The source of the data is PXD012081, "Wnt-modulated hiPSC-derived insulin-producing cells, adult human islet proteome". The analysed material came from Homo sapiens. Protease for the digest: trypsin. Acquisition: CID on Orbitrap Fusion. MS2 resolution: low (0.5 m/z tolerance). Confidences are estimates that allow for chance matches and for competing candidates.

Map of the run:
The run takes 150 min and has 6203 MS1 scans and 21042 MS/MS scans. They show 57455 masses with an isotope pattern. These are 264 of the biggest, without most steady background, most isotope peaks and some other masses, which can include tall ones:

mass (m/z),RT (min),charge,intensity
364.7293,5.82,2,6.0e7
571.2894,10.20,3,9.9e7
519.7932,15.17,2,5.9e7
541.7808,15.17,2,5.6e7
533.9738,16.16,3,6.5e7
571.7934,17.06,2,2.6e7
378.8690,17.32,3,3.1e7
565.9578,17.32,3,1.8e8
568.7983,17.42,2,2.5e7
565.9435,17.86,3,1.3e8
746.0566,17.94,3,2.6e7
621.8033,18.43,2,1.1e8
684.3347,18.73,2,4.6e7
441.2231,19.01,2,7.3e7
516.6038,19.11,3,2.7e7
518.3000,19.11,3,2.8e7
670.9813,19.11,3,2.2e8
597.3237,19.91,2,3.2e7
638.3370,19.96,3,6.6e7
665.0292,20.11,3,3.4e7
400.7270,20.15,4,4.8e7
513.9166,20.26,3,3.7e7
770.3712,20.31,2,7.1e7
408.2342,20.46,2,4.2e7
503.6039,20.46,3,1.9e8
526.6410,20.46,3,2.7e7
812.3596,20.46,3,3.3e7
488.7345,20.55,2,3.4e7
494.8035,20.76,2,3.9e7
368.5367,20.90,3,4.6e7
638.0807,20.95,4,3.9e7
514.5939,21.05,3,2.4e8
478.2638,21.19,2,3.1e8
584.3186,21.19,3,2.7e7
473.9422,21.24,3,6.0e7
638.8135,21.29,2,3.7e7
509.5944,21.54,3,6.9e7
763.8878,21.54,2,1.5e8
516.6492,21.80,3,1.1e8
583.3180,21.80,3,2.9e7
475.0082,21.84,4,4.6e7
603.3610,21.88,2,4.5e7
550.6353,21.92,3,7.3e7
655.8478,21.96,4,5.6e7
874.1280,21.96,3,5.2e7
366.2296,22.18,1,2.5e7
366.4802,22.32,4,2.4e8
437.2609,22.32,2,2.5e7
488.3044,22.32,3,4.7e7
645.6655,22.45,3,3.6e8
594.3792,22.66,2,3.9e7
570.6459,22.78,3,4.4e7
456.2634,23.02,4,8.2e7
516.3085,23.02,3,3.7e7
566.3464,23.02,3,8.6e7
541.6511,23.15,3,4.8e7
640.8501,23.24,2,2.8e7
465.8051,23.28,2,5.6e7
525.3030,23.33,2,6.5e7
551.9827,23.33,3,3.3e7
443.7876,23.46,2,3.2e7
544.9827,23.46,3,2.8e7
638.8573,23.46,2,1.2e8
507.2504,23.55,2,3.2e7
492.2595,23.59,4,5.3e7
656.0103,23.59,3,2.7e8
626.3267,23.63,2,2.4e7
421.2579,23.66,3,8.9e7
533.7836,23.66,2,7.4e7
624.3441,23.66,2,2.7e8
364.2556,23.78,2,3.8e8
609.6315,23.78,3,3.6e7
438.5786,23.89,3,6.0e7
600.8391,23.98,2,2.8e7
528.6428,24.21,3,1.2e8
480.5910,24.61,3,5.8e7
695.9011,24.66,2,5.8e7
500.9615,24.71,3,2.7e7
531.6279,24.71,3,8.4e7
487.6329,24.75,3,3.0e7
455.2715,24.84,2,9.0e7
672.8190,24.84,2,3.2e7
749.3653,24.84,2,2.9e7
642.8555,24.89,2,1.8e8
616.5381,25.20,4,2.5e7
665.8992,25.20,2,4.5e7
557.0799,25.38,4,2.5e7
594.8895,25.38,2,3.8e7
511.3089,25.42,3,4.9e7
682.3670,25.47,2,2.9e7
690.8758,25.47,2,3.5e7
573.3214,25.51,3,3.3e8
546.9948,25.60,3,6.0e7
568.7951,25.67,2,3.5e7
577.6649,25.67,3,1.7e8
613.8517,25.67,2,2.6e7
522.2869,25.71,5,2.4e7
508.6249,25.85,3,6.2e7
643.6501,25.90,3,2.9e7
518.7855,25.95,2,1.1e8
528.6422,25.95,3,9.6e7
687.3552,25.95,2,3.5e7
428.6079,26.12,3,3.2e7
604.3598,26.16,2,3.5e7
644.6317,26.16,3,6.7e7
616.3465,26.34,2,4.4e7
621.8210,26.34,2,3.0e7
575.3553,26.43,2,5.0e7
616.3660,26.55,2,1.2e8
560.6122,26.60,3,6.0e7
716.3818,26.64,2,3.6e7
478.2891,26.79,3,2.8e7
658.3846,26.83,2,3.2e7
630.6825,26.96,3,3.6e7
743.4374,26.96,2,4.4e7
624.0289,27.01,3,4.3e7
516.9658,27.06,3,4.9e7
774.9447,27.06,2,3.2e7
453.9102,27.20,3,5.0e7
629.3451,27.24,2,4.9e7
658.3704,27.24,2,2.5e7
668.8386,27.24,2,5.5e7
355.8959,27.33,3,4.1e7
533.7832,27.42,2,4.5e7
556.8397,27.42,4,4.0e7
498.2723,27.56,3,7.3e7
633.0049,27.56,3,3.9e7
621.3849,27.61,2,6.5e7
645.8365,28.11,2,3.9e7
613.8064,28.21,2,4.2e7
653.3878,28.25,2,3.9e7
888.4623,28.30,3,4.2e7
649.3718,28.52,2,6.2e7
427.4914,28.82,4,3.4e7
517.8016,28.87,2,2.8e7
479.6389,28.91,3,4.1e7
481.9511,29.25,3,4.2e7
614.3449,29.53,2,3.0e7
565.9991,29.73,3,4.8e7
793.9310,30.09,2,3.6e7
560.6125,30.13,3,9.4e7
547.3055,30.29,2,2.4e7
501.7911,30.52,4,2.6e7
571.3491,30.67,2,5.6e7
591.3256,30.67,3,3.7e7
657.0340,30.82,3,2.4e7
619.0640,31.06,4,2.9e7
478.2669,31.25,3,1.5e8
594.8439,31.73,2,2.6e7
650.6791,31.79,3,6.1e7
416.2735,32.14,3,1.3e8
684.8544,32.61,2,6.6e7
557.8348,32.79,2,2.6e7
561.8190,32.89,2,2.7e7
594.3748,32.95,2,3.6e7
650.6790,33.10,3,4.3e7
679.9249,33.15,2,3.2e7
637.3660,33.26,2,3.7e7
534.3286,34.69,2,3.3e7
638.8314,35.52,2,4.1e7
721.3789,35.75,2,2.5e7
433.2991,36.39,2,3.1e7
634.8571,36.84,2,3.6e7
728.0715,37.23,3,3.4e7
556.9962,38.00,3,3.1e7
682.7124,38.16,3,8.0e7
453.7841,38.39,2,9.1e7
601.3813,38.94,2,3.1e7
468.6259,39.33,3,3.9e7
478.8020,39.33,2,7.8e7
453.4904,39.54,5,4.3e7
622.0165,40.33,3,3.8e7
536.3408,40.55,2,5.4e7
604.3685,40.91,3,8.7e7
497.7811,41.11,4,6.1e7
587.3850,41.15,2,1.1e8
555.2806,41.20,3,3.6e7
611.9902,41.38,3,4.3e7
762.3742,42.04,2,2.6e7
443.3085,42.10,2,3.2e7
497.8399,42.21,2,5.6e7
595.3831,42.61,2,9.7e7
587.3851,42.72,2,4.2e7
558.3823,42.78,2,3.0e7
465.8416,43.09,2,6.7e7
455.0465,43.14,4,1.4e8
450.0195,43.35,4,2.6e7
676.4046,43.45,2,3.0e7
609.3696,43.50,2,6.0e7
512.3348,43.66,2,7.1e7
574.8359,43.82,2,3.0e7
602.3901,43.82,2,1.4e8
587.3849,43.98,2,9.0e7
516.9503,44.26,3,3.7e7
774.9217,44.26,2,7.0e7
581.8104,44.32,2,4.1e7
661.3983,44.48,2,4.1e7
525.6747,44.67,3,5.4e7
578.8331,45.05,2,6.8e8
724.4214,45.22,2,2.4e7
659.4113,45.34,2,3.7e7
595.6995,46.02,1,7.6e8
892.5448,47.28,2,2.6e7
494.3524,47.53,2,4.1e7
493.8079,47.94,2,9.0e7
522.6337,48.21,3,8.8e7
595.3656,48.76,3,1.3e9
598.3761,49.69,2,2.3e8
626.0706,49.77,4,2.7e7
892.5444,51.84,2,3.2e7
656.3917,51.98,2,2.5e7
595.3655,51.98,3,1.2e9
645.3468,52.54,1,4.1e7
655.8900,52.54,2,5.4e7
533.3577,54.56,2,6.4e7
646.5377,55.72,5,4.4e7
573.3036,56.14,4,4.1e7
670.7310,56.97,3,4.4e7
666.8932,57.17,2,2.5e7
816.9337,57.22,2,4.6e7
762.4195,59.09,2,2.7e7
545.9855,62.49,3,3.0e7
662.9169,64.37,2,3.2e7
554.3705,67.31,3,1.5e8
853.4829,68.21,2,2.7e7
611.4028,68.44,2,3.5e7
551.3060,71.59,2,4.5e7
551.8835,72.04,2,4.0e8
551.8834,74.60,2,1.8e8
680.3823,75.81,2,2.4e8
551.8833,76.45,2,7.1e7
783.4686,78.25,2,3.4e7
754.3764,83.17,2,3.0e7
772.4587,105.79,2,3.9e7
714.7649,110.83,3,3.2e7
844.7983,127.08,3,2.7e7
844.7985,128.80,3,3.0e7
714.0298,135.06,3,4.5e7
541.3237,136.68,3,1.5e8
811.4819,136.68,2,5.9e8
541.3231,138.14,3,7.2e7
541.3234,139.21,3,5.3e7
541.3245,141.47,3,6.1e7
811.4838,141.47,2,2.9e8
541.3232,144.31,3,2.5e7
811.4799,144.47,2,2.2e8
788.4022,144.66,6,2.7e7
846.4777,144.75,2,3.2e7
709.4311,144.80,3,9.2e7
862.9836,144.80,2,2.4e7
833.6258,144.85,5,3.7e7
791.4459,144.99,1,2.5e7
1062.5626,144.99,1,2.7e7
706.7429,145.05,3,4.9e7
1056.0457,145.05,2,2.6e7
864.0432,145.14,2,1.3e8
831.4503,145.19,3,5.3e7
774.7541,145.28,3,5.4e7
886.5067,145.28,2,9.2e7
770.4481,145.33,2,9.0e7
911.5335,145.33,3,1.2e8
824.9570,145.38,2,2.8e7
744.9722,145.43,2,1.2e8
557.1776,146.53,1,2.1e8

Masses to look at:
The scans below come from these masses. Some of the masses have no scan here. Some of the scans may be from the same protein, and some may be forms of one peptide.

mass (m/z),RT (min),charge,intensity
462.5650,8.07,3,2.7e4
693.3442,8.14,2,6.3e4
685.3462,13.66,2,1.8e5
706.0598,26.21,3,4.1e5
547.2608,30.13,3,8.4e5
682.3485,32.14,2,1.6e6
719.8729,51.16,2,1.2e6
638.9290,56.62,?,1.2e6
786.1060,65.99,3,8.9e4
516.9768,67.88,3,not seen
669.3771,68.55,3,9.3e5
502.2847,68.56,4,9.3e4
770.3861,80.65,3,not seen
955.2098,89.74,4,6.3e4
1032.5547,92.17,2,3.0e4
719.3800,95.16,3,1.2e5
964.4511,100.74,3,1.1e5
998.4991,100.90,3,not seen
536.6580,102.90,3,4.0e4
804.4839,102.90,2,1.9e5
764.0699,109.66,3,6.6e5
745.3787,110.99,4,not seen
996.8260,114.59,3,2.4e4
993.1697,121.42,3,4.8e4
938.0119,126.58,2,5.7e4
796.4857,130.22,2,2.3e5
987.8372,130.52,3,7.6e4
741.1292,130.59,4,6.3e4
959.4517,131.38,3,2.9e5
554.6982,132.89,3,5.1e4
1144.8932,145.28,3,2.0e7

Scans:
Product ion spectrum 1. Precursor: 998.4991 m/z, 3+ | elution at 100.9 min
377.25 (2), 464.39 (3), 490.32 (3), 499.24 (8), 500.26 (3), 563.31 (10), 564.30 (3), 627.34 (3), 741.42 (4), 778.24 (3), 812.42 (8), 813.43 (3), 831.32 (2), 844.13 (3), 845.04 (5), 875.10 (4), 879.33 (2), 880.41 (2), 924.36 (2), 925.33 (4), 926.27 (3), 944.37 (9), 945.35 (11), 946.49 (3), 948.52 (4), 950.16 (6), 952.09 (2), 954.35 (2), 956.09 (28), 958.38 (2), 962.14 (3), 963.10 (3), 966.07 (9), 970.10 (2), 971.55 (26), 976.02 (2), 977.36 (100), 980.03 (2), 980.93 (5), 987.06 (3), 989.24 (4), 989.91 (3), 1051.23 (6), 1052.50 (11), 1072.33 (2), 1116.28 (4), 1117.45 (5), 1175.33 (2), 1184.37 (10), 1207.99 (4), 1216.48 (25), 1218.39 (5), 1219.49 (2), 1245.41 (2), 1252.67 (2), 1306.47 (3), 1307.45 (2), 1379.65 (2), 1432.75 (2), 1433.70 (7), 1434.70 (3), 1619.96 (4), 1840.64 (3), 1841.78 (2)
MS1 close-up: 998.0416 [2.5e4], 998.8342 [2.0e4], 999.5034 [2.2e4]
Candidates, best first:
1. [TMT6plex]-M[Oxidation]ADPQSIQESQNLSM[Oxidation]FLANHNK[TMT6plex]: confident, 99%
Source protein: Cytoplasmic FMR1-interacting protein 1 (CYFIP1, Q7L576)
Matched peaks: 971.55 [b7-NH3], 1216.48 [y19^2], 563.31 [b3], 1184.37 [b19^2], 812.42 [y5], 741.42 [y4], 875.10 [y13^2], 490.32 [y2], 564.30 [b3+i], 627.34 [y3], 813.43 [y5+i], 377.25 [b1], 1245.41 [b9], 831.32 [y12^2], 1252.67 [b20^2]

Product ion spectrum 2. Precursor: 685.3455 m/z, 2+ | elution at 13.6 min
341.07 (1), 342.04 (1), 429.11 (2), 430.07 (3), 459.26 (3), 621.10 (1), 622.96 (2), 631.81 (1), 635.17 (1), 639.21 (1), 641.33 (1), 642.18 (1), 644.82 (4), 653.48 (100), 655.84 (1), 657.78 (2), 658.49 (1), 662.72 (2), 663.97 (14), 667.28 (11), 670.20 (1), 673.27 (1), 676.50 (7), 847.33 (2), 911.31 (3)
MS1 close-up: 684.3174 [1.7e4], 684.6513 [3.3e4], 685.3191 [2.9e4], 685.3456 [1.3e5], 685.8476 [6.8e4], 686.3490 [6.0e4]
Candidates, best first:
1. [TMT6plex]-NDMEQM[Oxidation]K[TMT6plex]: tentative, 50%
2. [TMT6plex]-NDM[Oxidation]EQMK[TMT6plex]: doubtful, 35%
Too few site-determining ions to place the modification firmly.
Source protein: RNA-binding protein 10 (RBM10, P98175)
Matched peaks (top candidate): 676.50 [precursor-H2O^2], 459.26 [b2], 911.31 [y5]

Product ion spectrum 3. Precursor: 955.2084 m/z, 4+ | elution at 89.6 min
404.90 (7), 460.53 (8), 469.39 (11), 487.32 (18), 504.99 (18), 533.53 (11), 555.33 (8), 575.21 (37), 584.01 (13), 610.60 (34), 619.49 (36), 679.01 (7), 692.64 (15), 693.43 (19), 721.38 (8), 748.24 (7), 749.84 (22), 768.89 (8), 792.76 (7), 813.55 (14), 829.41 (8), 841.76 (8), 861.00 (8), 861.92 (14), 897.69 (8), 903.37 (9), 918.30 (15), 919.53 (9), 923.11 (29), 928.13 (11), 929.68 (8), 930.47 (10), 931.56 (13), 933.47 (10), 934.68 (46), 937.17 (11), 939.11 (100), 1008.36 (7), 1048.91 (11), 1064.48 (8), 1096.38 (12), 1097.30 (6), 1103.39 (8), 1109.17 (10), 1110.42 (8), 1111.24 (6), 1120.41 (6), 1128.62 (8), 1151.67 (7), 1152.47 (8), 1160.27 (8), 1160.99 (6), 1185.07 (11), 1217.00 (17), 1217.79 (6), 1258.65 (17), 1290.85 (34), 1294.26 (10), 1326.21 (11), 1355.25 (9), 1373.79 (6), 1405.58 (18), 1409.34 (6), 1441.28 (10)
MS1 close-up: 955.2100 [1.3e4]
Candidates, best first: unknown

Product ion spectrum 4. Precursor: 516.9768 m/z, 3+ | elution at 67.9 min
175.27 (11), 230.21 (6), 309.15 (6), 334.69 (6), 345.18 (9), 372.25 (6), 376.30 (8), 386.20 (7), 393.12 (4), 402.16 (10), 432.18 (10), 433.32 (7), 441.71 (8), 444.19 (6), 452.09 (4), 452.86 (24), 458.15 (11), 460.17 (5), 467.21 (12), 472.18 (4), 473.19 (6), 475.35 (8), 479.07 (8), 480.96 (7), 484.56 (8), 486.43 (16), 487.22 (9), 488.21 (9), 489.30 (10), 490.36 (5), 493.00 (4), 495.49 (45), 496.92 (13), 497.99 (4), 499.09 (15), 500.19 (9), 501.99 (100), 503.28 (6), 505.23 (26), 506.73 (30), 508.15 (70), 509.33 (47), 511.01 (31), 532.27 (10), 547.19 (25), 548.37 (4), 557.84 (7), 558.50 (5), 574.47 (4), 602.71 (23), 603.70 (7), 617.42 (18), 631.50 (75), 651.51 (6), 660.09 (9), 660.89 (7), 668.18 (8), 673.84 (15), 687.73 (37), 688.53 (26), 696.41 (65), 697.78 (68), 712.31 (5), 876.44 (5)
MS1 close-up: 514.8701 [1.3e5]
Candidates, best first:
1. [TMT6plex]-DSDK[TMT6plex]IPFIR: confident, 99%
Source protein: Transcription factor SOX-4 (SOX4, Q06945)
Matched peaks: 501.99 [y6^2], 631.50 [b7^2], 687.73 [b8^2], 511.01 [precursor-H2O^3], 547.19 [b3], 452.86 [b4^2], 602.71 [y8^2], 175.27 [y1], 532.27 [y4], 432.18 [b2], 345.18 [b1], 557.84 [b6^2], 548.37 [b3+i]

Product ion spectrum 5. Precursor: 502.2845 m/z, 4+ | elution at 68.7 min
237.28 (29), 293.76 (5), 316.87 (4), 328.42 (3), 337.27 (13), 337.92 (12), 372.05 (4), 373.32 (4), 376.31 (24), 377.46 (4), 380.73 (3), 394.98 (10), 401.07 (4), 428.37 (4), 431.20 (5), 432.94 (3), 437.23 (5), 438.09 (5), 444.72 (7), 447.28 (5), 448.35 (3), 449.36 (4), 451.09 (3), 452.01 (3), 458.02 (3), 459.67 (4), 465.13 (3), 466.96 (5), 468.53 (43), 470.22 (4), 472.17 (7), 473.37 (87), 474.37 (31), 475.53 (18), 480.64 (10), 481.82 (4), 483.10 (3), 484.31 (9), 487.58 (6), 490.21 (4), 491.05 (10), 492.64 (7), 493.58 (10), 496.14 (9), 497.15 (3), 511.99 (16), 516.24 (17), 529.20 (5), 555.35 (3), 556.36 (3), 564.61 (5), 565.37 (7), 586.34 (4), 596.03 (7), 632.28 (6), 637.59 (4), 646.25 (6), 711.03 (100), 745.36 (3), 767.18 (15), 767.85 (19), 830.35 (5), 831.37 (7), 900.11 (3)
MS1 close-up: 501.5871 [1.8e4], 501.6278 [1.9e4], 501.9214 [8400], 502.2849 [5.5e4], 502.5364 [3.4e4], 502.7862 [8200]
Candidates, best first:
1. [TMT6plex]-RPFLASEC[Carbamidomethyl]TELPK[TMT6plex]: confident, 99%
Source protein: Pre-mRNA-splicing factor ISY1 homolog (ISY1, Q9ULR0)
Matched peaks: 711.03 [b10^2], 473.37 [y2], 474.37 [y2+i], 237.28 [y2^2], 376.31 [y1], 767.85 [b11^2], 516.24 [b7^2], 632.28 [y9^2], 377.46 [y1+i], 586.34 [y3]

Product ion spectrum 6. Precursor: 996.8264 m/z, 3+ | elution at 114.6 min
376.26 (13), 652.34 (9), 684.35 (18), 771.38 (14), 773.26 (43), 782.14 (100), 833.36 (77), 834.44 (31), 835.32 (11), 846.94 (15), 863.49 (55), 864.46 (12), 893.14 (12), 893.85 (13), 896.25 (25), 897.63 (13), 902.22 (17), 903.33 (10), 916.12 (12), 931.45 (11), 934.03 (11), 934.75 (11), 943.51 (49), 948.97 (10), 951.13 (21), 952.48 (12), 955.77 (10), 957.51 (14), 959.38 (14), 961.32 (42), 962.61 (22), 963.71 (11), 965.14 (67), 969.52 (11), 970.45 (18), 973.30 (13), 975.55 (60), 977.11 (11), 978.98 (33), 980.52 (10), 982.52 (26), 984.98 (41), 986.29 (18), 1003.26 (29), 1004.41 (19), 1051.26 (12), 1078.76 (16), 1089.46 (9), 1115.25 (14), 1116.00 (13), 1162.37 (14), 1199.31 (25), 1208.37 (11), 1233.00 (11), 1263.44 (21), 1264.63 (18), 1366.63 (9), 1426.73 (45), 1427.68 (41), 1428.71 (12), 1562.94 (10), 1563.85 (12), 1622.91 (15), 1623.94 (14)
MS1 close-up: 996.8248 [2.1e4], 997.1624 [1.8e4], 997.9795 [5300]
Candidates, best first:
1. [TMT6plex]-NIEGQMTPYYPVGM[Oxidation]GNGTPC[Carbamidomethyl]SLK[TMT6plex]: fairly confident, 90%
Source protein: Endoplasmic reticulum lectin 1 (ERLEC1, Q96DZ1)
Matched peaks: 782.14 [y13^2], 833.36 [y5], 863.49 [y14^2], 1426.73 [b10], 1427.68 [b10+i], 834.44 [y5+i], 1003.26 [b7], 1263.44 [b9], 1004.41 [b7+i], 986.29 [b7-NH3], 1264.63 [b9+i], 902.22 [b6], 1078.76 [b18^2], 771.38 [b5], 1162.37 [y9], 376.26 [y1], 903.33 [b6+i], 1366.63 [y11]

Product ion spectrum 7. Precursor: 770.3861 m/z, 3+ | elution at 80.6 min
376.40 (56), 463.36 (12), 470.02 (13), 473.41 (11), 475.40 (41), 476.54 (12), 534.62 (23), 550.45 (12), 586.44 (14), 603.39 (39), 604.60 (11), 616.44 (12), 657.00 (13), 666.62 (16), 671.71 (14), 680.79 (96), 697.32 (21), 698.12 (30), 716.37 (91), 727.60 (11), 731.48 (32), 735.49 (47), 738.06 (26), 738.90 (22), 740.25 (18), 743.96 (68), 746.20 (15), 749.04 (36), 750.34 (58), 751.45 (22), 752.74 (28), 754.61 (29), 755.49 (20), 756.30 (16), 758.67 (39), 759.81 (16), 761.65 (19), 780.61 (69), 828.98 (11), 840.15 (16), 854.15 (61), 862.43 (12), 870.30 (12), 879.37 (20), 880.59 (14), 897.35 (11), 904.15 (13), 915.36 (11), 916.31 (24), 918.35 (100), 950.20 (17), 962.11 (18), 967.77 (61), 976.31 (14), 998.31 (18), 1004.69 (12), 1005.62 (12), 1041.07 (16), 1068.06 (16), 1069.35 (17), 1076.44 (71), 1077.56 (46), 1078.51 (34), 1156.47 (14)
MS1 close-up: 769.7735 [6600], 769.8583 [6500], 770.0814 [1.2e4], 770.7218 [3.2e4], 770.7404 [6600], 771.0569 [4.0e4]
Candidates, best first:
1. [TMT6plex]-RYMEEEYEAEFQVK[TMT6plex]: confident, 99%
Source protein: Activating transcription factor 7-interacting protein 1 (ATF7IP, Q6VMQ6)
Matched peaks: 918.35 [b12^2], 680.79 [b8^2], 780.61 [b10^2], 854.15 [b11^2], 967.77 [b13^2], 750.34 [y4], 376.40 [y1], 475.40 [y2], 603.39 [y3], 751.45 [y4+i], 879.37 [y5], 586.44 [y3-NH3], 470.02 [b5^2], 476.54 [y2+i]

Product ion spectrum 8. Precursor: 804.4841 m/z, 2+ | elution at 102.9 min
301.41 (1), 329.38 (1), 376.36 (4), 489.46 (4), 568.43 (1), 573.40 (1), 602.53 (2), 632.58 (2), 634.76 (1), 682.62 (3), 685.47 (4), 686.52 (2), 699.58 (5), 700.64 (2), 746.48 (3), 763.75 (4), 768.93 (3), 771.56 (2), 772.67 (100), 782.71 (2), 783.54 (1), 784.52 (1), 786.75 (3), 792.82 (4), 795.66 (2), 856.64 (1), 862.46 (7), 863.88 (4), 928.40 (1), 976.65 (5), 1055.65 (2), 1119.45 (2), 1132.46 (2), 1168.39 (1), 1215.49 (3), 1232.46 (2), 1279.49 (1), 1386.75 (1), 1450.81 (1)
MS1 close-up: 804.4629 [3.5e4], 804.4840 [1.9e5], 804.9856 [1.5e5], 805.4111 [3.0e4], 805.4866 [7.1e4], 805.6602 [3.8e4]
Candidates, best first:
1. [TMT6plex]-VM[Oxidation]GVNPYILK[TMT6plex]: confident, 99%
Source protein: Ubiquinol-cytochrome c reductase complex assembly factor 1 (UQCC1, Q9NVA1)
Matched peaks: 976.65 [y6], 489.46 [y2], 376.36 [y1], 746.48 [b5], 795.66 [precursor-H2O^2], 602.53 [y3]

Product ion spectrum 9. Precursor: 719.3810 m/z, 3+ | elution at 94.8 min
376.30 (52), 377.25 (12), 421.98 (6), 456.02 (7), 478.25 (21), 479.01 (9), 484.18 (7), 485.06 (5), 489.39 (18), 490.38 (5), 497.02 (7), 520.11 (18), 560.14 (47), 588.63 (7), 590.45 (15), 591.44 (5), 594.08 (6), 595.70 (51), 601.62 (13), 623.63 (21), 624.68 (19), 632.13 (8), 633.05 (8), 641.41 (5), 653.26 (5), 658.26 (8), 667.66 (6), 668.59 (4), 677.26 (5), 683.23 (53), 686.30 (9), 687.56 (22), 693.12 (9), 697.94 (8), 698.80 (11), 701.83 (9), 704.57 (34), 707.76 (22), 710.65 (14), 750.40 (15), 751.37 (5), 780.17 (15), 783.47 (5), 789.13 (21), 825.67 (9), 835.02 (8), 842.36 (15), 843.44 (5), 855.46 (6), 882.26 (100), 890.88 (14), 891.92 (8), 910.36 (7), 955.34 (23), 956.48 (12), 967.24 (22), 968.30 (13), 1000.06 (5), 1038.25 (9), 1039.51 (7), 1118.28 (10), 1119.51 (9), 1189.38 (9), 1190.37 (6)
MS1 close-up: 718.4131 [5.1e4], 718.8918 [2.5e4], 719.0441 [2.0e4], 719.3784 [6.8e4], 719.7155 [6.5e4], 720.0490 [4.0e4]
Candidates, best first:
1. [TMT6plex]-AALNGADIYAGC[Carbamidomethyl]C[Carbamidomethyl]TLK[TMT6plex]: confident, 99%
Source protein: Heterogeneous nuclear ribonucleoprotein L-like (HNRNPLL, Q8WVV9)
Matched peaks: 882.26 [b15-H2O^2], 376.30 [y1], 595.70 [b10^2], 560.14 [b9^2], 955.34 [b8], 967.24 [y6], 478.25 [b8^2], 489.39 [y2], 590.45 [y3], 842.36 [b7], 750.40 [y4], 890.88 [b15^2], 601.62 [y8^2], 968.30 [y6+i], 956.48 [b8+i], 377.25 [y1+i], 1038.25 [y7], 658.26 [y9^2], 484.18 [y6^2], 910.36 [y5], 490.38 [y2+i], 591.44 [y3+i], 843.44 [b7+i], 751.37 [y4+i]

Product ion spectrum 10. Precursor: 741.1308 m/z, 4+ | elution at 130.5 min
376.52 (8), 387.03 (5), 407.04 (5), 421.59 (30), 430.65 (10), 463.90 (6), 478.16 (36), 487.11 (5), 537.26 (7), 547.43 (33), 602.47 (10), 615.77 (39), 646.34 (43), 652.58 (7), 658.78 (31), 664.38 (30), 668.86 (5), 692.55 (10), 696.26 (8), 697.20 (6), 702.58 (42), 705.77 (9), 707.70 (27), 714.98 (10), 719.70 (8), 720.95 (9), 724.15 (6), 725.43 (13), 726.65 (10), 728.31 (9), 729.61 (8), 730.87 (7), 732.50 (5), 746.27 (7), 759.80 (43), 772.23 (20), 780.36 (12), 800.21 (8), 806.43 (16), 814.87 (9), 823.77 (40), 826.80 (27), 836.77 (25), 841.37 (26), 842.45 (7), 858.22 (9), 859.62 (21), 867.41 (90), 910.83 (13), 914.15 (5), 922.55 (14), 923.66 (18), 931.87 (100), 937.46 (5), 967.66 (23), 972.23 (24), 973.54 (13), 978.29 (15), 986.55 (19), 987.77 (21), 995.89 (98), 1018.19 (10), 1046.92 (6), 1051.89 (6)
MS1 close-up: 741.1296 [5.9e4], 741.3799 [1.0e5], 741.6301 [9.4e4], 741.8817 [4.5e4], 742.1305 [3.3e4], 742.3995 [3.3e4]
Candidates, best first:
1. [TMT6plex]-MADPQSIQESQNLSMFLANHNK[TMT6plex]: confident, 99%
Source protein: Cytoplasmic FMR1-interacting protein 1 (CYFIP1, Q7L576)
Matched peaks: 931.87 [y14^2], 995.89 [y15^2], 867.41 [y13^2], 759.80 [y11^2], 702.58 [y10^2], 823.77 [y12^2], 547.43 [b3], 664.38 [y15^3], 841.37 [b6-H2O], 836.77 [b13^2], 772.23 [b5], 780.36 [b12^2], 602.47 [y8^2], 730.87 [y17^3]

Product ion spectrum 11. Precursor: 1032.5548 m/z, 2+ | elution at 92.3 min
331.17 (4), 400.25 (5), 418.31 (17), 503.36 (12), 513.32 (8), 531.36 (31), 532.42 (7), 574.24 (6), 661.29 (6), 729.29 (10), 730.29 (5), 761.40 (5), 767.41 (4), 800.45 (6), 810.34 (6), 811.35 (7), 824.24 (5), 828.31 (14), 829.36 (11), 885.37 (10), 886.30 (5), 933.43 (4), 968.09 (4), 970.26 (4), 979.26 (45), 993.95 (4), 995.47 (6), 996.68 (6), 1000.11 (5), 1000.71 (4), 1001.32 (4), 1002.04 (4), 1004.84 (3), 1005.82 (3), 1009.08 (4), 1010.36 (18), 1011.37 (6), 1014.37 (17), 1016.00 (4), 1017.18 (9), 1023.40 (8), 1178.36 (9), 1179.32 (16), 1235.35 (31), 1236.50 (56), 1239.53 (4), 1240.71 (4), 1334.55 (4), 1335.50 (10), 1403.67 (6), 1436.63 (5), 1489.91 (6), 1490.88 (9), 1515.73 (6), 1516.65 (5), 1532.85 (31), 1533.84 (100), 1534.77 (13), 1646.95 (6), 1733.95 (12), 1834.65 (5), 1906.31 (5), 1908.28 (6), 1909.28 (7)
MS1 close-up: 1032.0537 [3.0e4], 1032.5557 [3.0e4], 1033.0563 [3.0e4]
Candidates, best first:
1. [TMT6plex]-TSLPTVGPSGLYSPSTNR via the M+1 peak: fairly confident, 95%
2. [TMT6plex]-TSLPTVGPSGLYSPSTN[Deamidated]R: doubtful, 5%
Either deamidation, or the instrument picked a heavier isotope.
Source protein: Activating transcription factor 7-interacting protein 1 (ATF7IP, Q6VMQ6)
Matched peaks (top candidate): 531.36 [b3], 1532.85 [y15], 1235.35 [y12], 418.31 [b2], 828.31 [b6], 503.36 [a3], 729.29 [b5], 885.37 [b7], 1178.36 [y11], 513.32 [b3-H2O], 532.42 [b3+i], 811.35 [b6-NH3], 574.24 [y5], 800.45 [a6], 1489.91 [b13], 661.29 [y6], 1515.73 [y15-NH3], 810.34 [b6-H2O], 730.29 [b5+i], 886.30 [b7+i], 400.25 [b2-H2O], 824.24 [y7], 1516.65 [y15-NH3+i], 1239.53 [b11], 331.17 [b1], 1240.71 [b11+i], 1334.55 [y13]

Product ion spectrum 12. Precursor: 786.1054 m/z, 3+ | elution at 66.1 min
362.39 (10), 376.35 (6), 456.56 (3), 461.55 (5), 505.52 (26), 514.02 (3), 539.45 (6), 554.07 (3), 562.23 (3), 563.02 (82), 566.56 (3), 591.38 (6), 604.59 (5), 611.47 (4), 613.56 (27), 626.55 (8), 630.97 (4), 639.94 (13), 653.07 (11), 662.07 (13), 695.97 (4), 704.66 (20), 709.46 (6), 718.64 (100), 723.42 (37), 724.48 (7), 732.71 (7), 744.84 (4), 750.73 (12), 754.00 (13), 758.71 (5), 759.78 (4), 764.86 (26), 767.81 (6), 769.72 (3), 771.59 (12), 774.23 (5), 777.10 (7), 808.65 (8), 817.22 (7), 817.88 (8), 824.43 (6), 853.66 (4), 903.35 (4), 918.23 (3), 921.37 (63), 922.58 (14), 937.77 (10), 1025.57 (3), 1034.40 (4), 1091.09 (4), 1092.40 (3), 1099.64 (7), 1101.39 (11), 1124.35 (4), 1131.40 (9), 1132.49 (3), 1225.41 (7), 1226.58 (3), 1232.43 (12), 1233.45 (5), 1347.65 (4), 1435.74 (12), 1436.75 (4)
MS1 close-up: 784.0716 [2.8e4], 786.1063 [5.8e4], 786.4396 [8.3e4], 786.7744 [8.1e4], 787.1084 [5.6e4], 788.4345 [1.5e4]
Candidates, best first:
1. [TMT6plex]-GK[TMT6plex]YSDDTPLPTPSYK[TMT6plex]: confident, 99%
Source protein: Pre-mRNA-splicing factor ATP-dependent RNA helicase PRP16 (DHX38, Q92620)
Matched peaks: 718.64 [b9^2], 563.02 [b6^2], 921.37 [y6], 723.42 [y4], 613.56 [b7^2], 505.52 [b5^2], 662.07 [b8^2], 1232.43 [y9], 1435.74 [b9], 362.39 [y4^2], 1131.40 [y8], 724.48 [y4+i], 539.45 [y2], 824.43 [y5], 376.35 [y1], 1233.45 [y9+i], 1436.75 [b9+i], 1034.40 [y7], 1347.65 [y10], 903.35 [y6-H2O], 1132.49 [y8+i]

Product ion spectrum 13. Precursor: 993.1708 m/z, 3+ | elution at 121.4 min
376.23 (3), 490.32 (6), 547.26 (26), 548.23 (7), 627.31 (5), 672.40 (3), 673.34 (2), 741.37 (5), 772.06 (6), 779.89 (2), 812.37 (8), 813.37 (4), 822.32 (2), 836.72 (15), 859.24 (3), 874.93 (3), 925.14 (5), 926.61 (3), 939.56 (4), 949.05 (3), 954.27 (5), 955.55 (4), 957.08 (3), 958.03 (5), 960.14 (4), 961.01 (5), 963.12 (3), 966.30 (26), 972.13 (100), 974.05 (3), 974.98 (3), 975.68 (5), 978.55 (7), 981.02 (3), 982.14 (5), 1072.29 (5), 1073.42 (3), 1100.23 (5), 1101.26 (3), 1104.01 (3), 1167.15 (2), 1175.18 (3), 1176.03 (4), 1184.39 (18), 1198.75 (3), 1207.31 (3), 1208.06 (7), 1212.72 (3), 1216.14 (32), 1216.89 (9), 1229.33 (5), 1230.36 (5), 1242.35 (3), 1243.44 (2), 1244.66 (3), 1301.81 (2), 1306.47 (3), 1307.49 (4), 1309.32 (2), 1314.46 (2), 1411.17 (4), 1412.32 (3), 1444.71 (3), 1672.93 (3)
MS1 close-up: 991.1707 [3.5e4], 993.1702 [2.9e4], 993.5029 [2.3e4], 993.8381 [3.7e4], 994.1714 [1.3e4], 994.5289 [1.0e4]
Against scan 1, the neutral mass is about 15.98 Da lighter. The peaks in common include scan 1's y3, y5, y13^2 and y19^2. Shifted by that mass, divided by the ion's charge: scan 1's b3 to 547.26, b9 to 1229.33, b19^2 to 1176.03.
Candidates, best first:
1. [TMT6plex]-MADPQSIQESQNLSM[Oxidation]FLANHNK[TMT6plex]: confident, 99%
Source protein: Cytoplasmic FMR1-interacting protein 1 (CYFIP1, Q7L576)
Matched peaks: 972.13 [b7], 1216.14 [y19^2], 547.26 [b3], 836.72 [b13^2], 812.37 [y5], 548.23 [b3+i], 772.06 [b5], 627.31 [y3], 1100.23 [b8], 954.27 [b7-H2O], 1229.33 [b9], 813.37 [y5+i], 1176.03 [b19^2], 1306.47 [y9], 859.24 [b6], 874.93 [y13^2], 1101.26 [b8+i]

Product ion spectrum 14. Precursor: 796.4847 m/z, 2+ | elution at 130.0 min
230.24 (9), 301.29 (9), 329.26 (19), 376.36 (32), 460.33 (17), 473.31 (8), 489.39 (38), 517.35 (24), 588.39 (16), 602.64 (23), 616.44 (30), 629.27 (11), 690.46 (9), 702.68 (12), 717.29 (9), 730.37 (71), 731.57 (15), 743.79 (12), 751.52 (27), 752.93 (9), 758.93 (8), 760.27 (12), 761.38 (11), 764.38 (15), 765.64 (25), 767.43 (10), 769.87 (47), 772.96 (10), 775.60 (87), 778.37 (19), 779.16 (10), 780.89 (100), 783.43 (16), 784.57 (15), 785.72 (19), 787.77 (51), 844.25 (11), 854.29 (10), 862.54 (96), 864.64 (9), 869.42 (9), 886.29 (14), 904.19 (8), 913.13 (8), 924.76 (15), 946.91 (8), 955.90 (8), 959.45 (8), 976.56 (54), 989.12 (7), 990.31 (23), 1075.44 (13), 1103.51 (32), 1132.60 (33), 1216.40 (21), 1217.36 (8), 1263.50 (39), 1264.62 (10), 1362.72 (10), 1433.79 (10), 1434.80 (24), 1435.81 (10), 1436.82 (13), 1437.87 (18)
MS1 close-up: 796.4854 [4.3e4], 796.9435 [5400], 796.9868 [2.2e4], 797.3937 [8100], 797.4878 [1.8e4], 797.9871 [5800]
Compared with scan 8, the neutral mass is about 16.00 Da lighter. Recurring here: scan 8's y1, y3 and y6. Moved by the same mass: that scan's b5 to 730.37.
Candidates, best first:
1. [TMT6plex]-VMGVNPYILK[TMT6plex]: confident, 99%
Source protein: Ubiquinol-cytochrome c reductase complex assembly factor 1 (UQCC1, Q9NVA1)
Matched peaks: 862.54 [y5], 730.37 [b5], 976.56 [y6], 787.77 [precursor-H2O^2], 1263.50 [y9], 489.39 [y2 or a3], 1132.60 [y8], 376.36 [y1], 1103.51 [b8], 616.44 [b4], 765.64 [y4], 517.35 [b3], 602.64 [y3], 329.26 [b1], 460.33 [b2], 588.39 [a4], 1264.62 [y9+i], 301.29 [a1], 959.45 [y6-NH3]

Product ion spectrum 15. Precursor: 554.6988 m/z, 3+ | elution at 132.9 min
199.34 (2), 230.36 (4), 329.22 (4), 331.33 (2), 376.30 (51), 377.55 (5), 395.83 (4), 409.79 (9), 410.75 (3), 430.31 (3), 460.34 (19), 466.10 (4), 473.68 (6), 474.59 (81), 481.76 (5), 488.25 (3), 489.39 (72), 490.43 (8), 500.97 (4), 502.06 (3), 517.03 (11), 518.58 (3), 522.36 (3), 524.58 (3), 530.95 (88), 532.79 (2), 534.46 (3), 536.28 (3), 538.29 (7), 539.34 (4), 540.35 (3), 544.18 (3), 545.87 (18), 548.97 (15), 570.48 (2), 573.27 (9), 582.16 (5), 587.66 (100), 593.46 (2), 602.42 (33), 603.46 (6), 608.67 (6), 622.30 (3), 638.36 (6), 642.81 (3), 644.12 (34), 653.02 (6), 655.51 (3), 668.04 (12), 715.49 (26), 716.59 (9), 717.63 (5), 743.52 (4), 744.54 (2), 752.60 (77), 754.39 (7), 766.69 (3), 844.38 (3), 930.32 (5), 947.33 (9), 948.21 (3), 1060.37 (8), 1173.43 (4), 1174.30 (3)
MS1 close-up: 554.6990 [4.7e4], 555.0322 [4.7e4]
Candidates, best first:
1. [TMT6plex]-RLGVYELLLK[TMT6plex]: fairly confident, 90%
Source protein: Inter-alpha-trypsin inhibitor heavy chain H4 (ITIH4, Q14624)
Matched peaks: 587.66 [b8^2], 530.95 [b7^2], 474.59 [b6^2], 489.39 [y2], 376.30 [y1], 644.12 [b9^2], 602.42 [y3], 715.49 [y4], 548.97 [precursor-H2O^3], 409.79 [b5^2], 573.27 [y8-H2O^2], 947.33 [b6], 716.59 [y4+i], 490.43 [y2+i], 638.36 [b4-NH3], 603.46 [y3+i], 948.21 [b6+i], 655.51 [b4]

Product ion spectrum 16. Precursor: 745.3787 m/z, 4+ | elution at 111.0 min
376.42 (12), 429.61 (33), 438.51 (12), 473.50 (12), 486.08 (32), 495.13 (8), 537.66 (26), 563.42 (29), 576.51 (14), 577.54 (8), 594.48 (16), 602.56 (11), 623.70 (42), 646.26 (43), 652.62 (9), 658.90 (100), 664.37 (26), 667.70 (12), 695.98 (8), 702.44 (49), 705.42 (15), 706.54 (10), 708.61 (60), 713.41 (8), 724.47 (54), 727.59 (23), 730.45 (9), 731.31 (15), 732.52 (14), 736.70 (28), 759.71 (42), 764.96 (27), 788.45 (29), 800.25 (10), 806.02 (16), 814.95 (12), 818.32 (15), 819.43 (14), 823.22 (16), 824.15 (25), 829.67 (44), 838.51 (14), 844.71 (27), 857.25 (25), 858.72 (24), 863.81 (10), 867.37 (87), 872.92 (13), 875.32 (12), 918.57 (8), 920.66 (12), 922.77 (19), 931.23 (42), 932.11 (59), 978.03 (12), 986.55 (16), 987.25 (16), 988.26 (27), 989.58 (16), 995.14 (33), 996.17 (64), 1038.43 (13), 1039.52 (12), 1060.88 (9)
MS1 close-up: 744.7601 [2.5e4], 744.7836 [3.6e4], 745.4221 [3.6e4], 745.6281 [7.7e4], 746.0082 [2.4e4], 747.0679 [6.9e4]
Candidates, best first:
1. [TMT6plex]-M[Oxidation]ADPQSIQESQNLSMFLANHNK[TMT6plex] via the M+1 peak: tentative, 40%
2. [TMT6plex]-M[Oxidation]ADPQSIQESQN[Deamidated]LSMFLANHNK[TMT6plex]: doubtful, 15%
3. [TMT6plex]-M[Oxidation]ADPQSIQESQNLSMFLAN[Deamidated]HNK[TMT6plex]: doubtful, 10%
4. [TMT6plex]-M[Oxidation]ADPQSIQESQ[Deamidated]NLSMFLANHNK[TMT6plex]: doubtful, 10%
5. something else: doubtful, 25%
Either deamidation, or the instrument picked a heavier isotope.
Source protein: Cytoplasmic FMR1-interacting protein 1 (CYFIP1, Q7L576), if the peptide is right
Matched peaks (top candidate): 867.37 [y13^2], 759.71 [y11^2], 788.45 [b5], 563.42 [b3], 844.71 [b13^2], 376.42 [y1], 875.32 [b6], 602.56 [y8^2]

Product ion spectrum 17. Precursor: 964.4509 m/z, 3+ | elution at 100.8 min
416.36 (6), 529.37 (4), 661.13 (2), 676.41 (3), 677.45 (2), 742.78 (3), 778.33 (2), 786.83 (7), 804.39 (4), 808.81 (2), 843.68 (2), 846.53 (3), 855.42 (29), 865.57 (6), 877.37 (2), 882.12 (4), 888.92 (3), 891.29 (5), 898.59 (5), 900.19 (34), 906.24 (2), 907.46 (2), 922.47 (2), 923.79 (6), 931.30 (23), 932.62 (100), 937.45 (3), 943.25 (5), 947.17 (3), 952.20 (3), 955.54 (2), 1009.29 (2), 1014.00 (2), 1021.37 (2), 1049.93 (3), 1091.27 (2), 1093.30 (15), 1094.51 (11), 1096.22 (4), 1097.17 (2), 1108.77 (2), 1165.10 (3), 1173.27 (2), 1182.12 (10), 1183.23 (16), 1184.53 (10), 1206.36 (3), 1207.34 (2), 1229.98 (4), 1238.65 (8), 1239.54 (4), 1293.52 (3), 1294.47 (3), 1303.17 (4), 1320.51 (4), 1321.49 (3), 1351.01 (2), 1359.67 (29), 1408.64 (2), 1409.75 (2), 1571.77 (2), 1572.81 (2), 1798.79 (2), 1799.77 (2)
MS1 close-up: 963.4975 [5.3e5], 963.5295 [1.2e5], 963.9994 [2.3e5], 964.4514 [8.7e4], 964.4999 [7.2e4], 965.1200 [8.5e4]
Candidates, best first:
1. [TMT6plex]-WTC[Carbamidomethyl]TSSGSSPQYNIC[Carbamidomethyl]EQM[Oxidation]IQIR: confident, 99%
Source protein: Cytoplasmic FMR1-interacting protein 1 (CYFIP1, Q7L576)
Matched peaks: 900.19 [b14^2], 1183.23 [b9], 1093.30 [y8], 1182.12 [b18^2], 898.59 [y14^2], 1096.22 [b8], 1320.51 [y10], 804.39 [y6], 529.37 [y4], 676.41 [y5], 1321.49 [y10+i], 952.20 [b6], 1293.52 [b20-H2O^2], 1206.36 [y9], 778.33 [b4], 1097.17 [b8+i], 1408.64 [b11], 1409.75 [b11+i], 1799.77 [b14+i], 1014.00 [y17^2], 1207.34 [y9+i], 1798.79 [b14]

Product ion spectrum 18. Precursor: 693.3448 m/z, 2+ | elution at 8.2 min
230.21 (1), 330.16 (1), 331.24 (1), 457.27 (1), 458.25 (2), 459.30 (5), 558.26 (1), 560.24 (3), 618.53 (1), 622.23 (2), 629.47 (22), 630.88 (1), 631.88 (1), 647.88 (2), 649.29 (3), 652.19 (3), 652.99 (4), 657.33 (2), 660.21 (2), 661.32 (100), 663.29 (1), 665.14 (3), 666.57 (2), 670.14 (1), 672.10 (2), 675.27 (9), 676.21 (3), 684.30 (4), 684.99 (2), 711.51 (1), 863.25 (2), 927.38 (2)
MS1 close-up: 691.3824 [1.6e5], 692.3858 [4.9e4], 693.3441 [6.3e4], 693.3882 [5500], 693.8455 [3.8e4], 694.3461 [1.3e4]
Candidates, best first:
1. [TMT6plex]-NDM[Oxidation]EQM[Oxidation]K[TMT6plex]: fairly confident, 90%
Source protein: RNA-binding protein 10 (RBM10, P98175)
Matched peaks: 459.30 [b2], 684.30 [precursor-H2O^2], 927.38 [y5]

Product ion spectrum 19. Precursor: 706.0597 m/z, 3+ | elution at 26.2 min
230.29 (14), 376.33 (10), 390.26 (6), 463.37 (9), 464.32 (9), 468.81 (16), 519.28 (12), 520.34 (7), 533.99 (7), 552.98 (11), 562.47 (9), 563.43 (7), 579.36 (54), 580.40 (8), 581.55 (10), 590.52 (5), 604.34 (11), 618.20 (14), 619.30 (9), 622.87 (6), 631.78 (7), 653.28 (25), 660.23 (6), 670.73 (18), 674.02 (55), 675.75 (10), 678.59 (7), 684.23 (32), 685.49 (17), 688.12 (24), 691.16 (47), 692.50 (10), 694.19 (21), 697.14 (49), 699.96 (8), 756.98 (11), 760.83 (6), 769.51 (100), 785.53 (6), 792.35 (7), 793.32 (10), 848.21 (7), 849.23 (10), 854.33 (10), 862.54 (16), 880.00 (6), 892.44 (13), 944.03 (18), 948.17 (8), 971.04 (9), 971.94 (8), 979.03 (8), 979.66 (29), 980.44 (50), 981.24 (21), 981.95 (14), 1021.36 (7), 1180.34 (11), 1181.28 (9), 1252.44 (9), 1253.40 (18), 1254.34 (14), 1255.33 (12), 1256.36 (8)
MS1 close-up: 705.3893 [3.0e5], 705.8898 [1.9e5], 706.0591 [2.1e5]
Candidates, best first:
1. [TMT6plex]-YADK[TMT6plex]PAGTYSGGNK[TMT6plex]: confident, 99%
Source protein: ATP-binding cassette sub-family A member 2 (ABCA2, Q9BZC7)
Matched peaks: 769.51 [y11^2], 579.36 [b3], 691.16 [y5], 468.81 [b4^2], 604.34 [y4], 756.98 [b10^2], 552.98 [b6^2], 581.55 [b7^2], 854.33 [y6], 376.33 [y1], 464.32 [b2], 580.40 [b3+i], 631.78 [b8^2], 622.87 [b8-H2O^2], 785.53 [b11^2]

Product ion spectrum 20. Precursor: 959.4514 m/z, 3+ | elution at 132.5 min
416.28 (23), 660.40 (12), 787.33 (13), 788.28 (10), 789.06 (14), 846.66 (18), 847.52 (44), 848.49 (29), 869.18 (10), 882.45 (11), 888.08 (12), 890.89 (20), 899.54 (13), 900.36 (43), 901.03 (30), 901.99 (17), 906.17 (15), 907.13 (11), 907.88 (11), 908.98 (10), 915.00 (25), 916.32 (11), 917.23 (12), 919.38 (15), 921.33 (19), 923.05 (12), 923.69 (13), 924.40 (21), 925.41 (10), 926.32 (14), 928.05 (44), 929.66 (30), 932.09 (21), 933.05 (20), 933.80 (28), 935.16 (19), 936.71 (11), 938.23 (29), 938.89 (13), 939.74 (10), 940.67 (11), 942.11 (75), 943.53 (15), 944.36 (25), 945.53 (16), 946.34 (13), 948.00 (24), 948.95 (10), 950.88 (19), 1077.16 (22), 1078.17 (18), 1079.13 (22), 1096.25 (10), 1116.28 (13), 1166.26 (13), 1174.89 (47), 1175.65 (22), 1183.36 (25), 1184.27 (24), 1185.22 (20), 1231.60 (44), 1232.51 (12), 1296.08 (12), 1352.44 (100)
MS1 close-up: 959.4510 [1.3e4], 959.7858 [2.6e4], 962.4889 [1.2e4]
Candidates, best first:
1. [TMT6plex]-WTC[Carbamidomethyl]TSSGSSPQYNIC[Carbamidomethyl]EQMIQIR via the M+1 peak: tentative, 45%
2. [TMT6plex]-WTC[Carbamidomethyl]TSSGSSPQYN[Deamidated]IC[Carbamidomethyl]EQMIQIR: doubtful, 15%
3. [TMT6plex]-WTC[Carbamidomethyl]TSSGSSPQ[Deamidated]YNIC[Carbamidomethyl]EQMIQIR: doubtful, 10%
4. something else: doubtful, 30%
Source protein: Cytoplasmic FMR1-interacting protein 1 (CYFIP1, Q7L576), if the peptide is right
Matched peaks (top candidate): 900.36 [b14^2], 933.80 [y15^2], 1183.36 [b9], 416.28 [y3 or b1], 890.89 [y14^2 or b14-H2O^2], 660.40 [y5], 1096.25 [b8]

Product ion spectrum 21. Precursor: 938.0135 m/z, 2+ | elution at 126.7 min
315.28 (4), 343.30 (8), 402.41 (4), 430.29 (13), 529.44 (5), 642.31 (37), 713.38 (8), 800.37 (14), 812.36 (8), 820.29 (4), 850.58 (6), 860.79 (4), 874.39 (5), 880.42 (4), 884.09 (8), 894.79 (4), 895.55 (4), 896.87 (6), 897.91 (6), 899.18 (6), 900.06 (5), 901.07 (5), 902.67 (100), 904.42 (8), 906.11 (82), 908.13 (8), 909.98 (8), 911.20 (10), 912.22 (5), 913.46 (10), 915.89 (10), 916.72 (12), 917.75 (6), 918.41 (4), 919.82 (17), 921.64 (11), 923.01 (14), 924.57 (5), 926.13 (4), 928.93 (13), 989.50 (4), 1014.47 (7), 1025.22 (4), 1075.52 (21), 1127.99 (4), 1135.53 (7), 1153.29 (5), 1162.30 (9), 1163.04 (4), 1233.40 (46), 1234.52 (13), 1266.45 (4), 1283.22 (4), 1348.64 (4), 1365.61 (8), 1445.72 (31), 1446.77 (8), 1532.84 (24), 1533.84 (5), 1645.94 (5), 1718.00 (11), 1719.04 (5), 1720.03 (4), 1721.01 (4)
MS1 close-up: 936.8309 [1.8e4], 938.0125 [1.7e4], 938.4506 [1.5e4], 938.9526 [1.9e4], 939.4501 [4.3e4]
Candidates, best first:
1. [TMT6plex]-LSPDASPQQLVSTFR: confident, 99%
Source protein: ATP-binding cassette sub-family A member 2 (ABCA2, Q9BZC7)
Matched peaks: 1233.40 [y11], 642.31 [b4], 1445.72 [y13], 1532.84 [y14], 1075.52 [y9], 800.37 [b6], 1234.52 [y11+i], 430.29 [b2], 928.93 [precursor-H2O^2], 1162.30 [y10], 1446.77 [y13+i], 1365.61 [b11], 343.30 [b1], 713.38 [b5], 1135.53 [b9-H2O], 850.58 [y7], 1533.84 [y14+i], 315.28 [a1], 1266.45 [b10], 402.41 [a2]

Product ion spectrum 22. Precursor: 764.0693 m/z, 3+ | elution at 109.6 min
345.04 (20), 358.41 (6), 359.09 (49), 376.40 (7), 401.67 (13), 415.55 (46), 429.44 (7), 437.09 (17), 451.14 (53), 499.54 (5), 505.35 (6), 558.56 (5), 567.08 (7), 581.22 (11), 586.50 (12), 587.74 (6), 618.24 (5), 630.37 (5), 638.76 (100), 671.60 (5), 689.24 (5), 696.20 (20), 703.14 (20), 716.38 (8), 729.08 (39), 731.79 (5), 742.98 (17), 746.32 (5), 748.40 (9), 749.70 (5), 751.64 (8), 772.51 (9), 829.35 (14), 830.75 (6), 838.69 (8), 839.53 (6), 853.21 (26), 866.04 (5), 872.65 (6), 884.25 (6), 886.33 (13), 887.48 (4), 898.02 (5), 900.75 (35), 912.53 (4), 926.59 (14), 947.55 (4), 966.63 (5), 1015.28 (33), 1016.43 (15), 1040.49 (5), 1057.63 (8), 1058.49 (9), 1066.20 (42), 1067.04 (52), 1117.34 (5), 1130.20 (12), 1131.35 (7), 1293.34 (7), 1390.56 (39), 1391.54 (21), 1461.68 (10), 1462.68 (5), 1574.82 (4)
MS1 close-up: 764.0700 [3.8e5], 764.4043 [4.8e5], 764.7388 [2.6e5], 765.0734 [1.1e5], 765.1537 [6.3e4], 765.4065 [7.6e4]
Candidates, best first:
1. [TMT6plex]-K[TMT6plex]ELAPYDENWFYTR: confident, 99%
Source protein: Small ribosomal subunit protein eS19 (RPS19, P39019)
Matched peaks: 638.76 [b7^2], 451.14 [b4^2], 359.09 [b2^2], 415.55 [b3^2], 1390.56 [y10], 900.75 [b4], 1015.28 [y7], 853.21 [b10^2], 1391.54 [y10+i], 703.14 [b8^2], 696.20 [y10^2], 1016.43 [y7+i], 829.35 [b3], 926.59 [b11^2], 886.33 [y6], 586.50 [y4], 1130.20 [y8], 581.22 [b6^2], 1461.68 [y11], 772.51 [y5], 1058.49 [b13^2], 716.38 [b2], 1293.34 [y9], 1131.35 [y8+i], 1462.68 [y11+i], 1574.82 [y12], 887.48 [y6+i]

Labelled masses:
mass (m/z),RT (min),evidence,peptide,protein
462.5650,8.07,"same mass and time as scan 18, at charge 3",[TMT6plex]-NDM[Oxidation]EQM[Oxidation]K[TMT6plex],RBM10
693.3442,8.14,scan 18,[TMT6plex]-NDM[Oxidation]EQM[Oxidation]K[TMT6plex],RBM10
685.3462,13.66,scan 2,[TMT6plex]-NDMEQM[Oxidation]K[TMT6plex] (site uncertain),RBM10
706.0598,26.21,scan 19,[TMT6plex]-YADK[TMT6plex]PAGTYSGGNK[TMT6plex],ABCA2
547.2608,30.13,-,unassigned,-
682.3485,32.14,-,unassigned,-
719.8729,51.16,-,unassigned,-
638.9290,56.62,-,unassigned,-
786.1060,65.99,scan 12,[TMT6plex]-GK[TMT6plex]YSDDTPLPTPSYK[TMT6plex],DHX38
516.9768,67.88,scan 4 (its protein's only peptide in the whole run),[TMT6plex]-DSDK[TMT6plex]IPFIR,SOX4 (rests on one peptide)
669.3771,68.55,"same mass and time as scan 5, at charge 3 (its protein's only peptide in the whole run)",[TMT6plex]-RPFLASEC[Carbamidomethyl]TELPK[TMT6plex],ISY1 (rests on one peptide)
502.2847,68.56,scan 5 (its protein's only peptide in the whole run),[TMT6plex]-RPFLASEC[Carbamidomethyl]TELPK[TMT6plex],ISY1 (rests on one peptide)
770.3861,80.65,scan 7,[TMT6plex]-RYMEEEYEAEFQVK[TMT6plex],ATF7IP
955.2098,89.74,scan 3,unassigned,-
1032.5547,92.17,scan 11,[TMT6plex]-TSLPTVGPSGLYSPSTNR via the M+1 peak,ATF7IP
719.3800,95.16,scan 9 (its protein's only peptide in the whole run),[TMT6plex]-AALNGADIYAGC[Carbamidomethyl]C[Carbamidomethyl]TLK[TMT6plex],HNRNPLL (rests on one peptide)
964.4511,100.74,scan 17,[TMT6plex]-WTC[Carbamidomethyl]TSSGSSPQYNIC[Carbamidomethyl]EQM[Oxidation]IQIR,CYFIP1
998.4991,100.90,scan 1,[TMT6plex]-M[Oxidation]ADPQSIQESQNLSM[Oxidation]FLANHNK[TMT6plex],CYFIP1
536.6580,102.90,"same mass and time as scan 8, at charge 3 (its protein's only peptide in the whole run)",[TMT6plex]-VM[Oxidation]GVNPYILK[TMT6plex],UQCC1 (rests on one peptide)
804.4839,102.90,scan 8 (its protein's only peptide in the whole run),[TMT6plex]-VM[Oxidation]GVNPYILK[TMT6plex],UQCC1 (rests on one peptide)
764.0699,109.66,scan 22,[TMT6plex]-K[TMT6plex]ELAPYDENWFYTR,RPS19
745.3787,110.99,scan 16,[TMT6plex]-M[Oxidation]ADPQSIQESQNLSMFLANHNK[TMT6plex] via the M+1 peak (only a guess),"CYFIP1, if the peptide is right"
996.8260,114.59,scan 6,[TMT6plex]-NIEGQMTPYYPVGM[Oxidation]GNGTPC[Carbamidomethyl]SLK[TMT6plex],ERLEC1
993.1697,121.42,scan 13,[TMT6plex]-MADPQSIQESQNLSM[Oxidation]FLANHNK[TMT6plex],CYFIP1
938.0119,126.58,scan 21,[TMT6plex]-LSPDASPQQLVSTFR,ABCA2
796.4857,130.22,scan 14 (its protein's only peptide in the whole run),[TMT6plex]-VMGVNPYILK[TMT6plex],UQCC1 (rests on one peptide)
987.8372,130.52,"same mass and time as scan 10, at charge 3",[TMT6plex]-MADPQSIQESQNLSMFLANHNK[TMT6plex],CYFIP1
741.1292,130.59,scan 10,[TMT6plex]-MADPQSIQESQNLSMFLANHNK[TMT6plex],CYFIP1
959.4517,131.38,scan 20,[TMT6plex]-WTC[Carbamidomethyl]TSSGSSPQYNIC[Carbamidomethyl]EQMIQIR via the M+1 peak (only a guess),"CYFIP1, if the peptide is right"
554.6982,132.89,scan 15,[TMT6plex]-RLGVYELLLK[TMT6plex],ITIH4
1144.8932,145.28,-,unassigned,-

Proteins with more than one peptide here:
- Scans 1, 10, 13 and 17: 2 peptides of Cytoplasmic FMR1-interacting protein 1 (CYFIP1, Q7L576). These scans cover residues 198-219 and 332-353 of its 1253 residues. Scans 16 and 20 may belong here too.
- Scans 7 and 11: 2 peptides of Activating transcription factor 7-interacting protein 1 (ATF7IP, Q6VMQ6). These scans cover residues 571-584 and 887-904 of its 1270 residues.
- Scans 19 and 21: 2 peptides of ATP-binding cassette sub-family A member 2 (ABCA2, Q9BZC7). These scans cover residues 1519-1533 and 2178-2191 of its 2435 residues.